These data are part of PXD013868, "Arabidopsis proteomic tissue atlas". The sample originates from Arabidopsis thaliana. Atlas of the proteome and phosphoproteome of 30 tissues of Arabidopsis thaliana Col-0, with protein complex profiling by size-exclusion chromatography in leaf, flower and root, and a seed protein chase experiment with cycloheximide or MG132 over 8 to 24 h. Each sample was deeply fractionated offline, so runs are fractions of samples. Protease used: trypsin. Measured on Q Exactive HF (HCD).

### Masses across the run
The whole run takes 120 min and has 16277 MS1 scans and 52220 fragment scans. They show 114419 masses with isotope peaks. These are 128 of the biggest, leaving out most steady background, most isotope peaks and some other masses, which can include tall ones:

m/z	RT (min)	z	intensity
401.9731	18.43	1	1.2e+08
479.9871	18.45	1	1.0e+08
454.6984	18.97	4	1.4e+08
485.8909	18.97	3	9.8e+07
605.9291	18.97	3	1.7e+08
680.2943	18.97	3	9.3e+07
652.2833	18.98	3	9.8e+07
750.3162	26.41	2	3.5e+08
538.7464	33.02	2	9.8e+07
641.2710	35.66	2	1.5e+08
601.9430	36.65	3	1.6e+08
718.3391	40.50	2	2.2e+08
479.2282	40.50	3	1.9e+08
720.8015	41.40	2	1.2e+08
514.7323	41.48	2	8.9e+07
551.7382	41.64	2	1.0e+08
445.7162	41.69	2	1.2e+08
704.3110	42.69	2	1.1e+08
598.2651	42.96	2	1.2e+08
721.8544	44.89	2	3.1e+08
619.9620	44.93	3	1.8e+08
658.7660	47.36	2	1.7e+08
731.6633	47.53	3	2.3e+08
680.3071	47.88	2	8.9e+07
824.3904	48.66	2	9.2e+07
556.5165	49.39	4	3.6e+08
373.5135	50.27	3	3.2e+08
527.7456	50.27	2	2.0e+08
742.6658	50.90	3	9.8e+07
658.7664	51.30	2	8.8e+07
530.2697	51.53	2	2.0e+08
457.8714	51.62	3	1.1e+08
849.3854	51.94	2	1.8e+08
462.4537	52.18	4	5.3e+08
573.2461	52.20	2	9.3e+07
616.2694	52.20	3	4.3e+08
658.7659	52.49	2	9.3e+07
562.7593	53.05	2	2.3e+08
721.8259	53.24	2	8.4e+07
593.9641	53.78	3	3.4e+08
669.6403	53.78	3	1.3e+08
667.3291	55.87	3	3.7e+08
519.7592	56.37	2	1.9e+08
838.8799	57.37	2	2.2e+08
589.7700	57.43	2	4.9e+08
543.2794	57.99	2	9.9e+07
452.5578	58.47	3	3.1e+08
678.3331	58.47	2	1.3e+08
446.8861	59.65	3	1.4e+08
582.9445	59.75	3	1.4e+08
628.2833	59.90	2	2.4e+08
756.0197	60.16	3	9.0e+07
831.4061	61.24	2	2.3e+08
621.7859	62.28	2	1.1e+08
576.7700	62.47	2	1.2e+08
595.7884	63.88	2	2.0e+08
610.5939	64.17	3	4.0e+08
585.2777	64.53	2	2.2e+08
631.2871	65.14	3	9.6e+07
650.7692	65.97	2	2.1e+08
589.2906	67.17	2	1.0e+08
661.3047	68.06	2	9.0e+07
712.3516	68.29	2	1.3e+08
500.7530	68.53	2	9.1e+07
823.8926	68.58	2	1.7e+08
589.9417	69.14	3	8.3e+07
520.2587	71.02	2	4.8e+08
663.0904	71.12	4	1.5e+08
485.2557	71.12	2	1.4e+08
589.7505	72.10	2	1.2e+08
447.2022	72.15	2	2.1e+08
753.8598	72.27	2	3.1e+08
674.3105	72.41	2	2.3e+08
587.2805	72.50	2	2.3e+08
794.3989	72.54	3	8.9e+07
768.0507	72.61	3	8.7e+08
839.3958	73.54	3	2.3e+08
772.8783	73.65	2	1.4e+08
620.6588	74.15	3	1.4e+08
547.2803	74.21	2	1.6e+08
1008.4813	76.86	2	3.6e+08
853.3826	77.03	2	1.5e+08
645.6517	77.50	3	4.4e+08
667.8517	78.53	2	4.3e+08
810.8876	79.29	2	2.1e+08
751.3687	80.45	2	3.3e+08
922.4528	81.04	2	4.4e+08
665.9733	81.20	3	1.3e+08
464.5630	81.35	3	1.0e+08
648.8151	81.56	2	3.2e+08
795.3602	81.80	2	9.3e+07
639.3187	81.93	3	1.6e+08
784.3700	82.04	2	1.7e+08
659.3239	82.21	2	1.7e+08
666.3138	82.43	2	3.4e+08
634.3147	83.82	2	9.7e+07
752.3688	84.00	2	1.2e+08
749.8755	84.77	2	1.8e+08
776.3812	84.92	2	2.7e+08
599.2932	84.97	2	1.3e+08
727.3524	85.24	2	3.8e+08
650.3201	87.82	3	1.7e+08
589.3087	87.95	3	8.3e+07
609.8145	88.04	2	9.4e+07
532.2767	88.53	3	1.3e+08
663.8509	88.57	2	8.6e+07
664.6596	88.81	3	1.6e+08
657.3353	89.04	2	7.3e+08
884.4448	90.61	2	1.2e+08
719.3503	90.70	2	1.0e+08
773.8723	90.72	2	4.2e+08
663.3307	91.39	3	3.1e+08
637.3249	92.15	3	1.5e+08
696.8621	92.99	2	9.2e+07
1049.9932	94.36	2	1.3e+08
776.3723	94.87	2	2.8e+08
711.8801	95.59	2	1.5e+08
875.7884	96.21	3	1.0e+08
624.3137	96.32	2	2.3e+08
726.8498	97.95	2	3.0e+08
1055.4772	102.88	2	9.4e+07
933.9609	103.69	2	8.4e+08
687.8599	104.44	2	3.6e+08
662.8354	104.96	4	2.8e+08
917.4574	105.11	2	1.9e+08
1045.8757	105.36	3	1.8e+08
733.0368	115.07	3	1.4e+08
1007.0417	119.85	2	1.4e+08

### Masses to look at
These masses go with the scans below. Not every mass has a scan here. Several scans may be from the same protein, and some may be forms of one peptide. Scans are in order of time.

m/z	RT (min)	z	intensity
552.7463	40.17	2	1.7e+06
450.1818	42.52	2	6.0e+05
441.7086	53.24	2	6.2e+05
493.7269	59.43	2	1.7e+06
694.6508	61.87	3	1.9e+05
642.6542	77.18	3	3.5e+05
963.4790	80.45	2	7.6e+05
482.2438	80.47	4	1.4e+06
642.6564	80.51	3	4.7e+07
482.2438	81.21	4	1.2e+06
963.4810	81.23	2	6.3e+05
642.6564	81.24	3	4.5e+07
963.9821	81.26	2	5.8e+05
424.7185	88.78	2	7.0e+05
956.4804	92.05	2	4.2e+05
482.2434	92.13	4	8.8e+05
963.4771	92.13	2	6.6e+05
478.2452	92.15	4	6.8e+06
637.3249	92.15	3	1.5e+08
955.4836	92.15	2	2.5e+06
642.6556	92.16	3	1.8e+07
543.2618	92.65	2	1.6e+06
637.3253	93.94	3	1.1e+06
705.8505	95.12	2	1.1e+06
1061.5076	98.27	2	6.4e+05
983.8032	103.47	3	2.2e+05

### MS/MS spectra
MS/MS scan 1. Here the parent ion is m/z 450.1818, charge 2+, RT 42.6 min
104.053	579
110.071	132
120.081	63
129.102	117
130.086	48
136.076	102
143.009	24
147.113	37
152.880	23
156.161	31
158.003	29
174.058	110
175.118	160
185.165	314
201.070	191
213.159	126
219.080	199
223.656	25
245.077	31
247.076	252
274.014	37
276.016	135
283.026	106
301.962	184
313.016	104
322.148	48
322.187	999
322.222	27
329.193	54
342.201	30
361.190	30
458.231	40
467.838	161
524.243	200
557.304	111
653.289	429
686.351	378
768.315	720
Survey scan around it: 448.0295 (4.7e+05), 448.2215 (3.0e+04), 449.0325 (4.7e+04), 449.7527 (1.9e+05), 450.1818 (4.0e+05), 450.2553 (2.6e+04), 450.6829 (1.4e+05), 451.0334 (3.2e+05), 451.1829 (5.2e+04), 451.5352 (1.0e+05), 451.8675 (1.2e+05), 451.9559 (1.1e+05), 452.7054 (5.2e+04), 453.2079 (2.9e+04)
Marked peaks:
- imm M, 104.053
- imm F, 120.081
- y1, 175.118
- a2, 219.080
- internal DE, 245.077
- b2, 247.076
- y2, 322.187
- y4, 524.243
- y5, 653.289
- y6, 768.315
Proposed sequence: MDESDFR
How sure: 99%

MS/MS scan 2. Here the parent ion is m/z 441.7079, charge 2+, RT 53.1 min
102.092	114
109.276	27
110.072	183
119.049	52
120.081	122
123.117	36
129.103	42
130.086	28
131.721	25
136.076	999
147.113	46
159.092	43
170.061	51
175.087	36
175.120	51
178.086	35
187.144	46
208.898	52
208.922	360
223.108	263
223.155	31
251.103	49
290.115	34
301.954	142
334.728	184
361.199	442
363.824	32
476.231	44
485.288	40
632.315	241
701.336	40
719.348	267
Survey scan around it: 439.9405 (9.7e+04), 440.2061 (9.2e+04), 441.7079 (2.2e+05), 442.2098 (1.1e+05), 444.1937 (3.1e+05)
Marked peaks:
- imm Y, 136.076
- imm W, 159.092
- y1, 175.120
- a2, 223.108
- b2, 251.103
- b3-H2O, 290.115
- y2, 361.199
- y3, 476.231
- y5, 632.315
- y6-H2O, 701.336
- y6, 719.348
Proposed sequence: YSGVDWR
How sure: 99%

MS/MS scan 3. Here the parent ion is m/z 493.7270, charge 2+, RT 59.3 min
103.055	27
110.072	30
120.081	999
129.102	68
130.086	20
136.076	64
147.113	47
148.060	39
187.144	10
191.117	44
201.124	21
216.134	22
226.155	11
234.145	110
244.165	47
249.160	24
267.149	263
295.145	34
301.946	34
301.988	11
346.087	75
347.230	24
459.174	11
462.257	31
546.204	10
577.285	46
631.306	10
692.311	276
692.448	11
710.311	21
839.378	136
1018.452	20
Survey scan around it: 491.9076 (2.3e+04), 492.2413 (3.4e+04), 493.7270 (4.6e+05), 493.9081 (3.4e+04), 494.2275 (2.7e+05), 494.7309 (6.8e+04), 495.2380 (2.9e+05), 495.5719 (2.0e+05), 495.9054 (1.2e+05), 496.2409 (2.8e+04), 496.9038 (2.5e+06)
Marked peaks:
- imm F, 120.081
- y1-H2O, 129.102
- y1-NH3, 130.086
- y1, 147.113
- internal LS, 201.124
- y2-H2O, 216.134
- y2, 234.145
- a2, 267.149
- b2, 295.145
- internal DDD, 346.087
- y3, 347.230
- internal DDDL, 459.174
- y4, 462.257
- y5, 577.285
- y6, 692.311
- y7, 839.378
Proposed sequence: FFDDDLSK
How sure: 50%
Other contenders: FFDDDISK (prob. 50%)
Leucine and isoleucine cannot be told apart here.

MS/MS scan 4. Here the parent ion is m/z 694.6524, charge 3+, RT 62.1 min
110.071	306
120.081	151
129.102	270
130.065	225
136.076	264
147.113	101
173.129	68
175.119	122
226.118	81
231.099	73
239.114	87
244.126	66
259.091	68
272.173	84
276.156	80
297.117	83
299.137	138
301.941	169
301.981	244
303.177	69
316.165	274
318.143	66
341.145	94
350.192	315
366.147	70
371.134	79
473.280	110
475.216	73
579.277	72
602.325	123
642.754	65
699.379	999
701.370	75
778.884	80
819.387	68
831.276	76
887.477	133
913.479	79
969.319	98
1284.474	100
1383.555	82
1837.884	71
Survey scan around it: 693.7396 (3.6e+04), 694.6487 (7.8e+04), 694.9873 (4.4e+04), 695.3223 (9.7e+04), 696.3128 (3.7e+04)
Marked peaks:
- imm H, 110.071
- y1, 175.119
- internal PQ, 226.118
- b2, 316.165
- internal DPQ, 341.145
- y6 2+, 350.192
- y4, 473.280
- y5, 602.325
- b10 2+, 642.754
- y6, 699.379
- y8, 913.479
- b10, 1284.474
- b11, 1383.555
Proposed sequence: LW(ox)C(cam)TDHDPQDVPEALNR
How sure: 40%

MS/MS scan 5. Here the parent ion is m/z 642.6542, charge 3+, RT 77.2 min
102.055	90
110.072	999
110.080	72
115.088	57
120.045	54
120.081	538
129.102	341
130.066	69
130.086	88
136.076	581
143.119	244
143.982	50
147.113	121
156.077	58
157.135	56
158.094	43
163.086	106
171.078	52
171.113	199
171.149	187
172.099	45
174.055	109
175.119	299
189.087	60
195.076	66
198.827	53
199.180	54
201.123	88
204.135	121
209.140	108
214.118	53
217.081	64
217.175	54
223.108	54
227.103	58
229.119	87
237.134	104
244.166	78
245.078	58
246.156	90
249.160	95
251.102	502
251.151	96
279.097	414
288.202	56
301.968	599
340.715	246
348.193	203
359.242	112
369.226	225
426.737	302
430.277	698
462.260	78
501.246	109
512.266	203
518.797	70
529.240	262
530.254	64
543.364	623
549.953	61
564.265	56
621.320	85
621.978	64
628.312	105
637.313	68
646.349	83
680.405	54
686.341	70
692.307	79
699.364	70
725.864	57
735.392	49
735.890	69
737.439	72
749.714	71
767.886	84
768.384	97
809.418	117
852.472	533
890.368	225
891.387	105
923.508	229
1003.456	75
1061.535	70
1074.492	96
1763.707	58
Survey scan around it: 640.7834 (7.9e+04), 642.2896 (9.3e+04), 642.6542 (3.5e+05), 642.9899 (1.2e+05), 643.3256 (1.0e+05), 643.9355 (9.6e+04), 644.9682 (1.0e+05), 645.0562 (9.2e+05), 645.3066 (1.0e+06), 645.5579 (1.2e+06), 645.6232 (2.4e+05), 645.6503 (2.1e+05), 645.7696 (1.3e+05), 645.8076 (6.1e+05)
Marked peaks:
- imm H, 110.072
- imm Y, 136.076
- y1-NH3, 158.094
- y1, 175.119
- internal DL-CO, 201.123
- internal HV-CO, 209.140
- internal DL, 229.119
- internal HV, 237.134
- a2, 251.102
- internal IH, 251.151
- b2, 279.097
- y2, 288.202
- y6 2+, 340.715
- y3, 359.242
- y7 2+, 369.226
- y8 2+, 426.737
- y4, 430.277
- y9 2+, 462.260
- a4, 501.246
- y14 3+, 512.266
- y10 2+, 518.797
- b4, 529.240
- y5, 543.364
- precursor-CH4SO 3+, 621.320
- b5, 628.312
- b12 2+, 692.307
- y13 2+, 699.364
- y14-CH4SO 2+, 735.890
- y7, 737.439
- y14 2+, 767.886
- y14 2+ M+1, 768.384
- y8, 852.472
- b7, 890.368
- y9, 923.508
- b8, 1003.456
- b9, 1074.492
Proposed sequence: DYIHVM(ox)DLADGHIAALR
How sure: 99%

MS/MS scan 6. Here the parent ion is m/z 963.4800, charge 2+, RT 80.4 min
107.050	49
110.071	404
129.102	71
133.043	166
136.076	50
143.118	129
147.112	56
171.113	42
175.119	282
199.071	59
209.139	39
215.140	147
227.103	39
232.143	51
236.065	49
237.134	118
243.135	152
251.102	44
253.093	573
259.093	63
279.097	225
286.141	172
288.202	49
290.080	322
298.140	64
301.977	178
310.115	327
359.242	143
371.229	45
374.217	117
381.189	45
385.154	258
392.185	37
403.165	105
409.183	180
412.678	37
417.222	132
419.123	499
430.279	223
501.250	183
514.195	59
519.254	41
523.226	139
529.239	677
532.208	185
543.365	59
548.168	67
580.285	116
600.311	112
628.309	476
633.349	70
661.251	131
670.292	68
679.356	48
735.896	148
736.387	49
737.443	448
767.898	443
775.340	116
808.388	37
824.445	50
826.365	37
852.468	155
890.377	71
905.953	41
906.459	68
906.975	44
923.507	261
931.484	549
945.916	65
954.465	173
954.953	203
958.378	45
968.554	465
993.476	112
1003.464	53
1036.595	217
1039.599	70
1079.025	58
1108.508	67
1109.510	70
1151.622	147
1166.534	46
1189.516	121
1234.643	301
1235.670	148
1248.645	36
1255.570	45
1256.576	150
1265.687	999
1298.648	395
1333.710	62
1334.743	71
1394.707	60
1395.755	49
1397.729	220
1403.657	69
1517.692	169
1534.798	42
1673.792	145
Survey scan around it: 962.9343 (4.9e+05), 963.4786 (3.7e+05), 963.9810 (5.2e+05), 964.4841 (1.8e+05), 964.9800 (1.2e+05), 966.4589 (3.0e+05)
The same neutral mass as scan 5, in a different charge state, but 3 min later. Recurring here: scan 5's y2, y3, y4, y5, y7, y8, y9 and y14 2+.
Marked peaks:
- imm H, 110.071
- imm Y, 136.076
- y1, 175.119
- a2, 251.102
- b2, 279.097
- y2, 288.202
- y3, 359.242
- b3, 392.185
- y4, 430.279
- a4, 501.250
- b4, 529.239
- y5, 543.365
- b5, 628.309
- y14-CH4SO 2+, 735.896
- y7, 737.443
- y14 2+, 767.898
- b6, 775.340
- y15 2+, 824.445
- y8, 852.468
- b7, 890.377
- y16 2+, 905.953
- y16 2+ M+1, 906.459
- y9, 923.507
- precursor-CH4SO 2+, 931.484
- precursor-H2O 2+, 954.465
- precursor-NH3 2+, 954.953
- b8, 1003.464
- y10, 1036.595
- y11, 1151.622
- b10, 1189.516
- y12, 1298.648
- y13, 1397.729
- y14, 1534.798
Proposed sequence: DYIHVM(ox)DLADGHIAALR
How sure: 99%
Likely also present: DHGVNFFDNAEVYANGR [z=2] - y2 232.143, b2 253.093, b3 310.115, b4 409.183, y4 417.222, b5 523.226, y5 580.285, b6 670.292, y6 679.356, y9 993.476, y10 1108.508, y11 1255.570

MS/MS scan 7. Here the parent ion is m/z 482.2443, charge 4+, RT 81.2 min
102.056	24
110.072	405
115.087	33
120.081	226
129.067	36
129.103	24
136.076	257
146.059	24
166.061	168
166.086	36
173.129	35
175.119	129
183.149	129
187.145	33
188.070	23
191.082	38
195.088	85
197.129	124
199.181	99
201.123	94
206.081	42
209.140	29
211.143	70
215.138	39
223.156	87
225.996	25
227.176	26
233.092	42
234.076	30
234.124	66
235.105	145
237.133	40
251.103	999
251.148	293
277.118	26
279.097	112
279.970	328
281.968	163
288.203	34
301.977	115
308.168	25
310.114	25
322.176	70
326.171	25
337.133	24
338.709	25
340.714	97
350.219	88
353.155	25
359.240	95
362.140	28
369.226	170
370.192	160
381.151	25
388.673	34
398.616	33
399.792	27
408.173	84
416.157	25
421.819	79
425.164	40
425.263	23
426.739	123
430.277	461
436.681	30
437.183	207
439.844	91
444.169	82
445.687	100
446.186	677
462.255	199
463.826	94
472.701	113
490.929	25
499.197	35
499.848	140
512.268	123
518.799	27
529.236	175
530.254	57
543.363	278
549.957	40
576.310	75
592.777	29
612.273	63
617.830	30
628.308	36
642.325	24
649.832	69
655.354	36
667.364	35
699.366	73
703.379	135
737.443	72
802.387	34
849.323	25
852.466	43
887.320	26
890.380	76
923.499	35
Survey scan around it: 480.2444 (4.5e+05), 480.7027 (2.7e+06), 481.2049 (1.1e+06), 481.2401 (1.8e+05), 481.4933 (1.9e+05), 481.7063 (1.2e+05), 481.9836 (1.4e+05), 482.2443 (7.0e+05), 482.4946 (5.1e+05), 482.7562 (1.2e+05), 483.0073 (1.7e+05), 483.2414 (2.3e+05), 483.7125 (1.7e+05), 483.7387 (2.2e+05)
Same neutral mass as scan 6, in a different charge state. The peaks in common include scan 6's y1, y2, y3, y4, y5, y7, y8 and y9.
Marked peaks:
- imm H, 110.072
- imm Y, 136.076
- y1, 175.119
- internal GH, 195.088
- internal HV-CO, 209.140
- internal IH-CO, 223.156
- internal HV, 237.133
- a2, 251.103
- internal IH, 251.148
- b2, 279.097
- y2, 288.203
- internal DGH, 310.114
- y6 2+, 340.714
- internal IHV, 350.219
- y3, 359.240
- internal VM(ox)D, 362.140
- y7 2+, 369.226
- internal ADGH, 381.151
- y8 2+, 426.739
- y4, 430.277
- b7-H2O 2+, 436.681
- b7 2+, 445.687
- y9 2+, 462.255
- internal HVM(ox)D, 499.197
- y14 3+, 512.268
- y10 2+, 518.799
- b4, 529.236
- y5, 543.363
- y15 3+, 549.957
- y11 2+, 576.310
- y12-CH4SO 2+, 617.830
- b5, 628.308
- y12 2+, 649.832
- y13-CH4SO 2+, 667.364
- y13 2+, 699.366
- y7, 737.443
- y8, 852.466
- b7, 890.380
- y9, 923.499
Proposed sequence: DYIHVM(ox)DLADGHIAALR
How sure: 99%

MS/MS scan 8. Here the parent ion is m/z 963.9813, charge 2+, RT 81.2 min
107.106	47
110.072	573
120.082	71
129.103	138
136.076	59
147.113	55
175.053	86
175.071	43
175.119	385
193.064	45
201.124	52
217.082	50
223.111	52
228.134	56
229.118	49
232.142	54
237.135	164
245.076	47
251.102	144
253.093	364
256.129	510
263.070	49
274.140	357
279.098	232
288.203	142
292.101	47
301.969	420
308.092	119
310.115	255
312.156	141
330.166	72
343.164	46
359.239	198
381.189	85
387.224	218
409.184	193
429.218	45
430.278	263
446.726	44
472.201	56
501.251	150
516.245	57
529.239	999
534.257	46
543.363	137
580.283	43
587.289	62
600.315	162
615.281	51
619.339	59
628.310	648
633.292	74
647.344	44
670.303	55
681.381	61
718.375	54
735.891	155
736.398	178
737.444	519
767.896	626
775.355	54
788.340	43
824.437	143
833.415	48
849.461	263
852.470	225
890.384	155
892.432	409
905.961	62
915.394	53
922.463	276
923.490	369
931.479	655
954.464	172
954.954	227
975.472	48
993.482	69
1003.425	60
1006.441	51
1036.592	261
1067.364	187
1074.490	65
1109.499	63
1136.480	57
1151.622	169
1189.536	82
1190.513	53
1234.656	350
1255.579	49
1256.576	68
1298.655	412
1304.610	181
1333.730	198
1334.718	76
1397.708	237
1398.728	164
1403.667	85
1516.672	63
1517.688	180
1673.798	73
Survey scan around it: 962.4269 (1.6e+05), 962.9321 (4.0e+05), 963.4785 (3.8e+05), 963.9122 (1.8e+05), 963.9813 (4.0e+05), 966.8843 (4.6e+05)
Marked peaks:
- imm H, 110.072
- imm Y, 136.076
- y1, 175.119
- internal DL-CO, 201.124
- internal DL, 229.118
- internal HV, 237.135
- a2, 251.102
- internal M(ox)D, 263.070
- b2, 279.098
- y2, 288.203
- internal DGH, 310.115
- y3, 359.239
- y4, 430.278
- b4, 529.239
- y5, 543.363
- a5, 600.315
- b5, 628.310
- y14-CH4SO 2+, 735.891
- y14-CH4SO 2+ M+1, 736.398
- y7, 737.444
- y14 2+, 767.896
- y15 2+, 824.437
- y8, 852.470
- y16 2+, 905.961
- precursor-CH4SO 2+, 931.479
- y10, 1036.592
- b9, 1074.490
- y11, 1151.622
- y12-CH4SO, 1234.656
- y12, 1298.655
- y13-CH4SO, 1333.730
- y13, 1397.708
Proposed sequence: DYIHVM(ox)DLADGHIAALR via the M+1 peak
How sure: 99%

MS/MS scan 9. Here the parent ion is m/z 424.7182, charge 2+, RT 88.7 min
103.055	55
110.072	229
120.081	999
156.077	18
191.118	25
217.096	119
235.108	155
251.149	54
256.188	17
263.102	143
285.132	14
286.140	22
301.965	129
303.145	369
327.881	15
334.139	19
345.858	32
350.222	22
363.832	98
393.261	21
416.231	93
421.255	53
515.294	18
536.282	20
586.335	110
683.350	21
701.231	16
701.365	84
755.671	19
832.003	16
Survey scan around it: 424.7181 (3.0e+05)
Marked peaks:
- imm H, 110.072
- imm F, 120.081
- a2, 235.108
- internal IH, 251.149
- b2, 263.102
- internal DAV, 286.140
- y2, 303.145
- b3, 334.139
- y3, 416.231
- internal AVIH, 421.255
- y4, 515.294
- y5, 586.335
- b6, 683.350
- y6, 701.365
Proposed sequence: FDAVIHF
How sure: 99%

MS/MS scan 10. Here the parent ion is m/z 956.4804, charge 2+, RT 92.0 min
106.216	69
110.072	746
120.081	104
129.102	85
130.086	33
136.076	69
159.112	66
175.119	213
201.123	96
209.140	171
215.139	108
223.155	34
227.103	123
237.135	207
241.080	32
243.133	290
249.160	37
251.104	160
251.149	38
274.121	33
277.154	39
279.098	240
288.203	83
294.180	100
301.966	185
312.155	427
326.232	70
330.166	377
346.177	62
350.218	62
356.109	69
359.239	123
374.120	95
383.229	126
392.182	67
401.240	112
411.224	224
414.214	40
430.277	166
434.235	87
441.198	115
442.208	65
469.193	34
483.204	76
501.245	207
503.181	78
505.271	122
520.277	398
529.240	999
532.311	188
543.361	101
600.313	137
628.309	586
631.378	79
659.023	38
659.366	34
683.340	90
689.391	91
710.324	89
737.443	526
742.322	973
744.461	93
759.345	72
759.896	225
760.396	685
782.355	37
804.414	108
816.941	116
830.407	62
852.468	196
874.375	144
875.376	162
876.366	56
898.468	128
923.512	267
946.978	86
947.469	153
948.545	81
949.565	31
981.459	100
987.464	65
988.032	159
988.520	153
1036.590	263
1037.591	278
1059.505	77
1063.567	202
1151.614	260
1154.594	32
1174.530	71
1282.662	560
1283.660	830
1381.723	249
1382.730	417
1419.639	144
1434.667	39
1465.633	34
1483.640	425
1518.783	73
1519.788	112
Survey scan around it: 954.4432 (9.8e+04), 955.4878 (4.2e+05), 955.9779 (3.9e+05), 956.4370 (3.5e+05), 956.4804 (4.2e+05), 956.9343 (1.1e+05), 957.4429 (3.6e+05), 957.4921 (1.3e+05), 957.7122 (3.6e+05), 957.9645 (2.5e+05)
Marked peaks:
- imm H, 110.072
- imm Y, 136.076
- y1, 175.119
- a2, 251.104
- b2, 279.098
- y2, 288.203
- internal IHV, 350.218
- y3, 359.239
- b3, 392.182
- internal YIH, 414.214
- y4, 430.277
- internal HVMD, 483.204
- a4, 501.245
- b4, 529.240
- y5, 543.361
- a5, 600.313
- b5, 628.309
- y7, 737.443
- b6, 759.345
- y14 2+, 759.896
- y14 2+ M+1, 760.396
- y8, 852.468
- b7, 874.375
- b7 M+1, 875.376
- y9, 923.512
- precursor-NH3 2+, 946.978
- b8, 987.464
- y10, 1036.590
- y10 M+1, 1037.591
- y11, 1151.614
- y12, 1282.662
- y12 M+1, 1283.660
- y13, 1381.723
- y13 M+1, 1382.730
- y14, 1518.783
- y14 M+1, 1519.788
Proposed sequence: DYIHVMDLADGHIAALR via the M+2 peak
How sure: 99%

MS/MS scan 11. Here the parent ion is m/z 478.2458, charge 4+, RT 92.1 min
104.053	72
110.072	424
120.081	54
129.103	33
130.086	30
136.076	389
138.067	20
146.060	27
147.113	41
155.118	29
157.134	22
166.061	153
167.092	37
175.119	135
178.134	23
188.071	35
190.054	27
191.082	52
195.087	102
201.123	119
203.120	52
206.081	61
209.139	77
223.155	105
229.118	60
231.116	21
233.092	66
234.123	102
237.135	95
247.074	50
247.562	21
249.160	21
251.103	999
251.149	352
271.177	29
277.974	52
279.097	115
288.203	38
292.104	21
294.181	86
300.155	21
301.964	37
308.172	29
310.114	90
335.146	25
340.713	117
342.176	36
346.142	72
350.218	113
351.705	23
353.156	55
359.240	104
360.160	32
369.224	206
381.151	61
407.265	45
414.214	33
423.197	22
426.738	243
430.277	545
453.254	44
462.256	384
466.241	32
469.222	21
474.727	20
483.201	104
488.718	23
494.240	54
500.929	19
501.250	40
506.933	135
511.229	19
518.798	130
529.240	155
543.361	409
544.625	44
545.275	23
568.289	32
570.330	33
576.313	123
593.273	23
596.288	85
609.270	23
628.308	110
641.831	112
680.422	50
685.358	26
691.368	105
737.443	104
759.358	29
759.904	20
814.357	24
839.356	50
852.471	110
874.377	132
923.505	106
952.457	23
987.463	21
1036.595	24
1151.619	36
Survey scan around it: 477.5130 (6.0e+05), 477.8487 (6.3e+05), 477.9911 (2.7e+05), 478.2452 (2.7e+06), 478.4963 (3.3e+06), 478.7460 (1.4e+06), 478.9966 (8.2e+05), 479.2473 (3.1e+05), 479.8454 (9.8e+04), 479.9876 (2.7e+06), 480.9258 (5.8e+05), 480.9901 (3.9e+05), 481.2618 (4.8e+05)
Against scan 5, this peptide measures about 15.99 Da lighter. Shared peaks include scan 5's y6 2+, y7, y7 2+, y8, y8 2+, y9, y9 2+ and y10 2+. Shifted by that mass, divided by the ion's charge: scan 5's b7 to 874.377, b8 to 987.463, y13 2+ to 691.368, y14 3+ to 506.933.
Marked peaks:
- imm M, 104.053
- imm H, 110.072
- imm Y, 136.076
- internal GH-CO, 167.092
- y1, 175.119
- internal GH, 195.087
- internal DL-CO, 201.123
- internal VM-CO, 203.120
- internal HV-CO, 209.139
- internal IH-CO, 223.155
- internal DL, 229.118
- internal VM, 231.116
- internal HV, 237.135
- internal MD, 247.074
- a2, 251.103
- internal IH, 251.149
- y2-NH3, 271.177
- b2, 279.097
- y2, 288.203
- internal DLA, 300.155
- internal GHI, 308.172
- internal DGH, 310.114
- y6 2+, 340.713
- internal VMD, 346.142
- internal IHV, 350.218
- y3, 359.240
- internal MDL, 360.160
- y7 2+, 369.224
- internal ADGH, 381.151
- internal YIH, 414.214
- internal DGHI, 423.197
- y8 2+, 426.738
- y4, 430.277
- y9-H2O 2+, 453.254
- y9 2+, 462.256
- internal HVMD, 483.201
- y14 3+, 506.933
- b4-H2O, 511.229
- y10 2+, 518.798
- b4, 529.240
- y5, 543.361
- y15 3+, 544.625
- y11 2+, 576.313
- b5, 628.308
- y12 2+, 641.831
- y6, 680.422
- y13 2+, 691.368
- y7, 737.443
- y8, 852.471
- b7, 874.377
- y9, 923.505
- b8, 987.463
- y10, 1036.595
- y11, 1151.619
Proposed sequence: DYIHVMDLADGHIAALR
How sure: 99%

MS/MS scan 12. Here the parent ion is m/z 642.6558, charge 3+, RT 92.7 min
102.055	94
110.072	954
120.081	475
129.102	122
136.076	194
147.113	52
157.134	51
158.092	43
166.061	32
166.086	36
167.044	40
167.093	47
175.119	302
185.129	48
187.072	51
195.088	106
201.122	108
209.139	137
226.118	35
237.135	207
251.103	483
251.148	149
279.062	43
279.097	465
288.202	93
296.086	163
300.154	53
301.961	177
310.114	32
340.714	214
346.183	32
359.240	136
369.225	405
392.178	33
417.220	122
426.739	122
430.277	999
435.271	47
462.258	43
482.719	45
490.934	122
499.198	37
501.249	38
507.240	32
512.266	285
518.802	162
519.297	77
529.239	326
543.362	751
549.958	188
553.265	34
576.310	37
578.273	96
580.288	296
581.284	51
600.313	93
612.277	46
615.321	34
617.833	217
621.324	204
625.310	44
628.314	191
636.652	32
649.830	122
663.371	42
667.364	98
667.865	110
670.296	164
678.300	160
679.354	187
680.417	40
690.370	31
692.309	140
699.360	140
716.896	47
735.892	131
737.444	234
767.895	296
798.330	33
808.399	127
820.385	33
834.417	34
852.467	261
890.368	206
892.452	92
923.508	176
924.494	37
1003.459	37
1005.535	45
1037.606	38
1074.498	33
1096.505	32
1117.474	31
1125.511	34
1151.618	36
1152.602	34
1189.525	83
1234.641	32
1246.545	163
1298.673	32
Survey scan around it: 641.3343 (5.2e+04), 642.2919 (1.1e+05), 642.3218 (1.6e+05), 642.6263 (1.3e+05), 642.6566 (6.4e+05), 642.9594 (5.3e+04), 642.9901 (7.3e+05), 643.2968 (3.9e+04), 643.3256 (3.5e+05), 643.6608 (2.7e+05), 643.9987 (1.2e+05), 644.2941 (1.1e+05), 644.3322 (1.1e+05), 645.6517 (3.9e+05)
Same neutral mass as scan 6, in a different charge state, but 12 min later. Recurring here: that scan's y4, y5, y7, y8, y9, y11, y12 and y14 2+.
Marked peaks:
- imm H, 110.072
- imm Y, 136.076
- internal LA-CO, 157.134
- y1-NH3, 158.092
- internal GH-CO, 167.093
- y1, 175.119
- internal LA, 185.129
- internal AD, 187.072
- internal GH, 195.088
- internal HV-CO, 209.139
- internal HV, 237.135
- a2, 251.103
- b2, 279.097
- y2, 288.202
- internal DLA, 300.154
- internal DGH, 310.114
- y6 2+, 340.714
- y3, 359.240
- y7 2+, 369.225
- b3, 392.178
- y8 2+, 426.739
- y4, 430.277
- y9 2+, 462.258
- internal HVM(ox)D, 499.198
- a4, 501.249
- y14 3+, 512.266
- y10 2+, 518.802
- b4, 529.239
- y5, 543.362
- y15 3+, 549.958
- y11 2+, 576.310
- a5, 600.313
- y12-CH4SO 2+, 617.833
- precursor-CH4SO 3+, 621.324
- b5, 628.314
- precursor-H2O 3+, 636.652
- y12 2+, 649.830
- y13-CH4SO 2+, 667.364
- y13-CH4SO 2+ M+1, 667.865
- y6, 680.417
- y13-H2O 2+, 690.370
- b12 2+, 692.309
- y13 2+, 699.360
- y14-CH4SO 2+, 735.892
- y7, 737.444
- y14 2+, 767.895
- y8, 852.467
- b7, 890.368
- y9, 923.508
- b8, 1003.459
- b9, 1074.498
- y11, 1151.618
- b10, 1189.525
- b11, 1246.545
- y12, 1298.673
Proposed sequence: DYIHVM(ox)DLADGHIAALR
How sure: 99%

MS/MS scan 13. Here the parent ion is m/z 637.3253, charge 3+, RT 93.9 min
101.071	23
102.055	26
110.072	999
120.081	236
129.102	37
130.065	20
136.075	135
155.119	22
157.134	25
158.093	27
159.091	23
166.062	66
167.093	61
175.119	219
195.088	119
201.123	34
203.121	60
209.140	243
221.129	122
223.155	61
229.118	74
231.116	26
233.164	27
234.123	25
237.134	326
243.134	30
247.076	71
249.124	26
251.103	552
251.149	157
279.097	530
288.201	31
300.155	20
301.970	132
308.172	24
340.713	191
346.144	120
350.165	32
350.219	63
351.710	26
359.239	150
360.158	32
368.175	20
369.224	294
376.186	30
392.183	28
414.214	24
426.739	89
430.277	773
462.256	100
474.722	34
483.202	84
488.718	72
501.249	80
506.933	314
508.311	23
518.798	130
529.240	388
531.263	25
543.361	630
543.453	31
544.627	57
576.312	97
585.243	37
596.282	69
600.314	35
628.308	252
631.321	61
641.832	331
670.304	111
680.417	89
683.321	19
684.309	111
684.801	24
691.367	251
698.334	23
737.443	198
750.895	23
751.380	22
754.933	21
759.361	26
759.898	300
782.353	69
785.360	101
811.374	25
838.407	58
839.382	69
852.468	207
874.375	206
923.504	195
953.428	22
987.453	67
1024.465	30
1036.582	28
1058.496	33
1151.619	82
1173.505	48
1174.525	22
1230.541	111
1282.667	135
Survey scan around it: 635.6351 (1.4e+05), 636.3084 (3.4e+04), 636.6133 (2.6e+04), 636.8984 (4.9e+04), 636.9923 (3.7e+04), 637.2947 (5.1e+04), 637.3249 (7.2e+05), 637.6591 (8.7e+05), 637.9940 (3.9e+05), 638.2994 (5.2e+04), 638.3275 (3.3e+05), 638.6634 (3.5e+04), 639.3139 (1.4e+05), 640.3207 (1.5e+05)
The same neutral mass as scan 11, in a different charge state, but 2 min later. Recurring here: scan 11's y10, y10 2+, y11, y11 2+, y12 2+, y13 2+, y14 3+ and y15 3+.
Marked peaks:
- imm H, 110.072
- imm Y, 136.075
- y1-NH3, 158.093
- internal GH-CO, 167.093
- y1, 175.119
- internal GH, 195.088
- internal DL-CO, 201.123
- internal VM-CO, 203.121
- internal HV-CO, 209.140
- internal IH-CO, 223.155
- internal DL, 229.118
- internal VM, 231.116
- internal HV, 237.134
- internal MD, 247.076
- a2, 251.103
- internal IH, 251.149
- b2, 279.097
- y2, 288.201
- internal DLA, 300.155
- internal GHI, 308.172
- y6 2+, 340.713
- internal VMD, 346.144
- internal IHV, 350.219
- y3, 359.239
- internal MDL, 360.158
- internal HVM, 368.175
- y7 2+, 369.224
- b3, 392.183
- internal YIH, 414.214
- y8 2+, 426.739
- y4, 430.277
- y9 2+, 462.256
- internal HVMD, 483.202
- a4, 501.249
- y14 3+, 506.933
- y10 2+, 518.798
- b4, 529.240
- y5, 543.361
- y15 3+, 544.627
- y11 2+, 576.312
- a5, 600.314
- b5, 628.308
- precursor-H2O 3+, 631.321
- y12 2+, 641.832
- y6, 680.417
- b12 2+, 684.309
- y13 2+, 691.367
- y7, 737.443
- y14-H2O 2+, 750.895
- y14-NH3 2+, 751.380
- y14 2+, 759.898
- y8, 852.468
- b7, 874.375
- y9, 923.504
- b8, 987.453
- y10, 1036.582
- b9, 1058.496
- y11, 1151.619
- b11, 1230.541
- y12, 1282.667
Proposed sequence: DYIHVMDLADGHIAALR
How sure: 99%

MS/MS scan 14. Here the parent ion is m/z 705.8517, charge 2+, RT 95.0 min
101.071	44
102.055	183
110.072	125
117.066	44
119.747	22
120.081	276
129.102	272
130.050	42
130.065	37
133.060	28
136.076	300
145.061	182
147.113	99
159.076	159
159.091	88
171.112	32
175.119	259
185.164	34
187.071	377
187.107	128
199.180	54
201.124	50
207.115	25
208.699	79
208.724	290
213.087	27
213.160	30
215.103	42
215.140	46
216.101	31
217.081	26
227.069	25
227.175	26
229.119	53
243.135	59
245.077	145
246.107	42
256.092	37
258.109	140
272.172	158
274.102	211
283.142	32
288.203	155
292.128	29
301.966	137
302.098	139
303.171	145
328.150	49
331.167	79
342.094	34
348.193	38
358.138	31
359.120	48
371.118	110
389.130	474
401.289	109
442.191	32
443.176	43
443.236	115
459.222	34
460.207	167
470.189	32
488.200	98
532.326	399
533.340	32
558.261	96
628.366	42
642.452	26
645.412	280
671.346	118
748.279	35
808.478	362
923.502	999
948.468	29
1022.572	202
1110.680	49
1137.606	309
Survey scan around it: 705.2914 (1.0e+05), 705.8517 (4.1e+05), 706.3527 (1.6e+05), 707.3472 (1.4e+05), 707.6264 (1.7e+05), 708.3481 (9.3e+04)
Marked peaks:
- imm E, 102.055
- a2, 117.066
- imm Y, 136.076
- b2, 145.061
- internal GE-CO, 159.076
- y1, 175.119
- internal GE, 187.071
- internal DV-CO, 187.107
- internal LI-CO, 199.180
- internal DV, 215.103
- internal ED-CO, 217.081
- internal ED-H2O, 227.069
- internal LI, 227.175
- internal ED, 245.077
- a3, 246.107
- b3-H2O, 256.092
- b3, 274.102
- y2, 288.203
- internal GED, 302.098
- b4-H2O, 371.118
- b4, 389.130
- y3, 401.289
- a5, 460.207
- b5-H2O, 470.189
- b5, 488.200
- y4, 532.326
- y5, 645.412
- b7-H2O, 748.279
- y6, 808.478
- y7, 923.502
- y8, 1022.572
- y9, 1137.606
Proposed sequence: SGEDVDYIMLIR
How sure: 99%

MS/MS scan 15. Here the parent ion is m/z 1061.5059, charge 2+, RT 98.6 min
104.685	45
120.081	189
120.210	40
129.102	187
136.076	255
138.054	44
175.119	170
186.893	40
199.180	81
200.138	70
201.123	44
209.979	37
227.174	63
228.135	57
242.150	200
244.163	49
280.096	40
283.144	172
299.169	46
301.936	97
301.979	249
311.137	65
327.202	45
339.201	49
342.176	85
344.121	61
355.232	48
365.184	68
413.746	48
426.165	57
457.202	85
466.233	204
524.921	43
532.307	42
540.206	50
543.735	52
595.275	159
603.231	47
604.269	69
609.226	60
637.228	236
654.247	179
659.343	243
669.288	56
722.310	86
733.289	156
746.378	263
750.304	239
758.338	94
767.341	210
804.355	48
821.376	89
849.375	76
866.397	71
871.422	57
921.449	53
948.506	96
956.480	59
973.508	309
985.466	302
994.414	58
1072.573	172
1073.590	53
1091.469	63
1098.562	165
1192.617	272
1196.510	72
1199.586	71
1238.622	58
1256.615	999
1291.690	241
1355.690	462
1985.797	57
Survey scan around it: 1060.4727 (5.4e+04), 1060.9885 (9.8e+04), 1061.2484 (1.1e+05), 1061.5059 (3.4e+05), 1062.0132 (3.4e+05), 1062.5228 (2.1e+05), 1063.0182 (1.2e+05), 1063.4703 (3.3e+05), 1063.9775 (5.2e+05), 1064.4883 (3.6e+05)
Marked peaks:
- imm F, 120.081
- y1-H2O, 129.102
- imm Y, 136.076
- y2-H2O, 200.138
- y2-NH3, 201.123
- internal NL, 228.135
- a2, 283.144
- b2, 311.137
- internal NLV, 327.202
- internal NNL, 342.176
- internal DNN, 344.121
- y3, 365.184
- b3, 426.165
- internal DNNL, 457.202
- y4, 466.233
- b4, 540.206
- y5, 595.275
- b5-NH3, 637.228
- b5, 654.247
- b6-NH3, 750.304
- y6, 758.338
- b6, 767.341
- b7-NH3, 849.375
- b7, 866.397
- y7, 871.422
- y8, 985.466
- y9, 1098.562
- y11-CH4SO, 1192.617
- y10, 1199.586
- y11-H2O, 1238.622
- y11, 1256.615
- y12-CH4SO, 1291.690
- y12, 1355.690
Proposed sequence: YFDNNLVGTINLYETM(ox)AK
How sure: 90%

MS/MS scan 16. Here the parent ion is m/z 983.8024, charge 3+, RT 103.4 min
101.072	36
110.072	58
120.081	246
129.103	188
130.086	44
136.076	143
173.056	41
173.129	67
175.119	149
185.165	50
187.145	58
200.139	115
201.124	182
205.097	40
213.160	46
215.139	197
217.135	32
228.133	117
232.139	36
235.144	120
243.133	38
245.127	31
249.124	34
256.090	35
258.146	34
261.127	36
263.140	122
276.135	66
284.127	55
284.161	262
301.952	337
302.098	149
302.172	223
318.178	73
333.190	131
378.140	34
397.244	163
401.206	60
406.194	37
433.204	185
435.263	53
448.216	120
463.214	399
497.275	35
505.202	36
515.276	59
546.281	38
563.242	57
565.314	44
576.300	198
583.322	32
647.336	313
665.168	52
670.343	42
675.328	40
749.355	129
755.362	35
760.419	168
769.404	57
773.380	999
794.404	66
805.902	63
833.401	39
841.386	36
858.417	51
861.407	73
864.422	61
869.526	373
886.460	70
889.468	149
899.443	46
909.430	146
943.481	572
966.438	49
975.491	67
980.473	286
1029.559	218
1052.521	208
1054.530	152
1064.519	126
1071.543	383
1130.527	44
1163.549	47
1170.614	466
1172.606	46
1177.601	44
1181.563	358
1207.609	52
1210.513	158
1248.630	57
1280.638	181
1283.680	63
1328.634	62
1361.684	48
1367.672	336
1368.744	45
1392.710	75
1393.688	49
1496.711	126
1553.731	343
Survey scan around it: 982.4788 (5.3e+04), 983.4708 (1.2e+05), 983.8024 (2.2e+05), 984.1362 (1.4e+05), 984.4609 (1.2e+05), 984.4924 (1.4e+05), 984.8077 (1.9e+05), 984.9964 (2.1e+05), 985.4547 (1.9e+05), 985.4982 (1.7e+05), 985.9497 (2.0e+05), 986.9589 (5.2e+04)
Marked peaks: nothing assigned
Proposed sequence: none found

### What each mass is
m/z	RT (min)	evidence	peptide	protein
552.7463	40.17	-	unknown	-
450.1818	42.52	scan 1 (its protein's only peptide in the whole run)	MDESDFR	LDL3 (rests on one peptide)
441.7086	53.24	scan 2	YSGVDWR	TIF3D1
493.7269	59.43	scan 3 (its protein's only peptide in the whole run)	FFDDDLSK (I or L uncertain)	RZPF34 (rests on one peptide)
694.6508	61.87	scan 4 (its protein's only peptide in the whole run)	LW(ox)C(cam)TDHDPQDVPEALNR (only a guess)	AKR4C9, if the peptide is right (rests on one peptide)
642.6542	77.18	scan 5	DYIHVM(ox)DLADGHIAALR	UGE1 (or a close relative)
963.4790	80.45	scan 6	DYIHVM(ox)DLADGHIAALR	UGE1 (or a close relative)
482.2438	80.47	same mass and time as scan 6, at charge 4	DYIHVM(ox)DLADGHIAALR	UGE1 (or a close relative)
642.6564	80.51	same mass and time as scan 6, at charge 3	DYIHVM(ox)DLADGHIAALR	UGE1 (or a close relative)
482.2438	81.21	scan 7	DYIHVM(ox)DLADGHIAALR	UGE1 (or a close relative)
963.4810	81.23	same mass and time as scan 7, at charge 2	DYIHVM(ox)DLADGHIAALR	UGE1 (or a close relative)
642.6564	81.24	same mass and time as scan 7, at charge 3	DYIHVM(ox)DLADGHIAALR	UGE1 (or a close relative)
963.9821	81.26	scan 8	DYIHVM(ox)DLADGHIAALR via the M+1 peak	UGE1 (or a close relative)
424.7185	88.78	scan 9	FDAVIHF	UGE1 (or a close relative)
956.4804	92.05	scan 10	DYIHVMDLADGHIAALR via the M+2 peak	UGE1 (or a close relative)
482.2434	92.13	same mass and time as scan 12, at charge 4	DYIHVM(ox)DLADGHIAALR	UGE1 (or a close relative)
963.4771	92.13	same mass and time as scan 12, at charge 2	DYIHVM(ox)DLADGHIAALR	UGE1 (or a close relative)
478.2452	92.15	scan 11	DYIHVMDLADGHIAALR	UGE1 (or a close relative)
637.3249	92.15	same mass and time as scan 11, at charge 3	DYIHVMDLADGHIAALR	UGE1 (or a close relative)
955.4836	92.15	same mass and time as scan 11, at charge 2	DYIHVMDLADGHIAALR	UGE1 (or a close relative)
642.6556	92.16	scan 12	DYIHVM(ox)DLADGHIAALR	UGE1 (or a close relative)
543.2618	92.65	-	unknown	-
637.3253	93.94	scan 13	DYIHVMDLADGHIAALR	UGE1 (or a close relative)
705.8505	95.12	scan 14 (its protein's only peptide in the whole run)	SGEDVDYIMLIR	CDC73 (rests on one peptide)
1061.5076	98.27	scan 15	YFDNNLVGTINLYETM(ox)AK	UGE1 (or a close relative)
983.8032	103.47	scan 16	unknown	-

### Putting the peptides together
- Scans 5, 6, 7, 8, 9, 10, 11, 12, 13 and 15: 3 peptides of Bifunctional UDP-glucose 4-epimerase and UDP-xylose 4-epimerase 1 (UGE1, Q42605). These scans cover residues 84-90, 106-123 and 241-257 of its 351 residues. Each could also come from a close relative.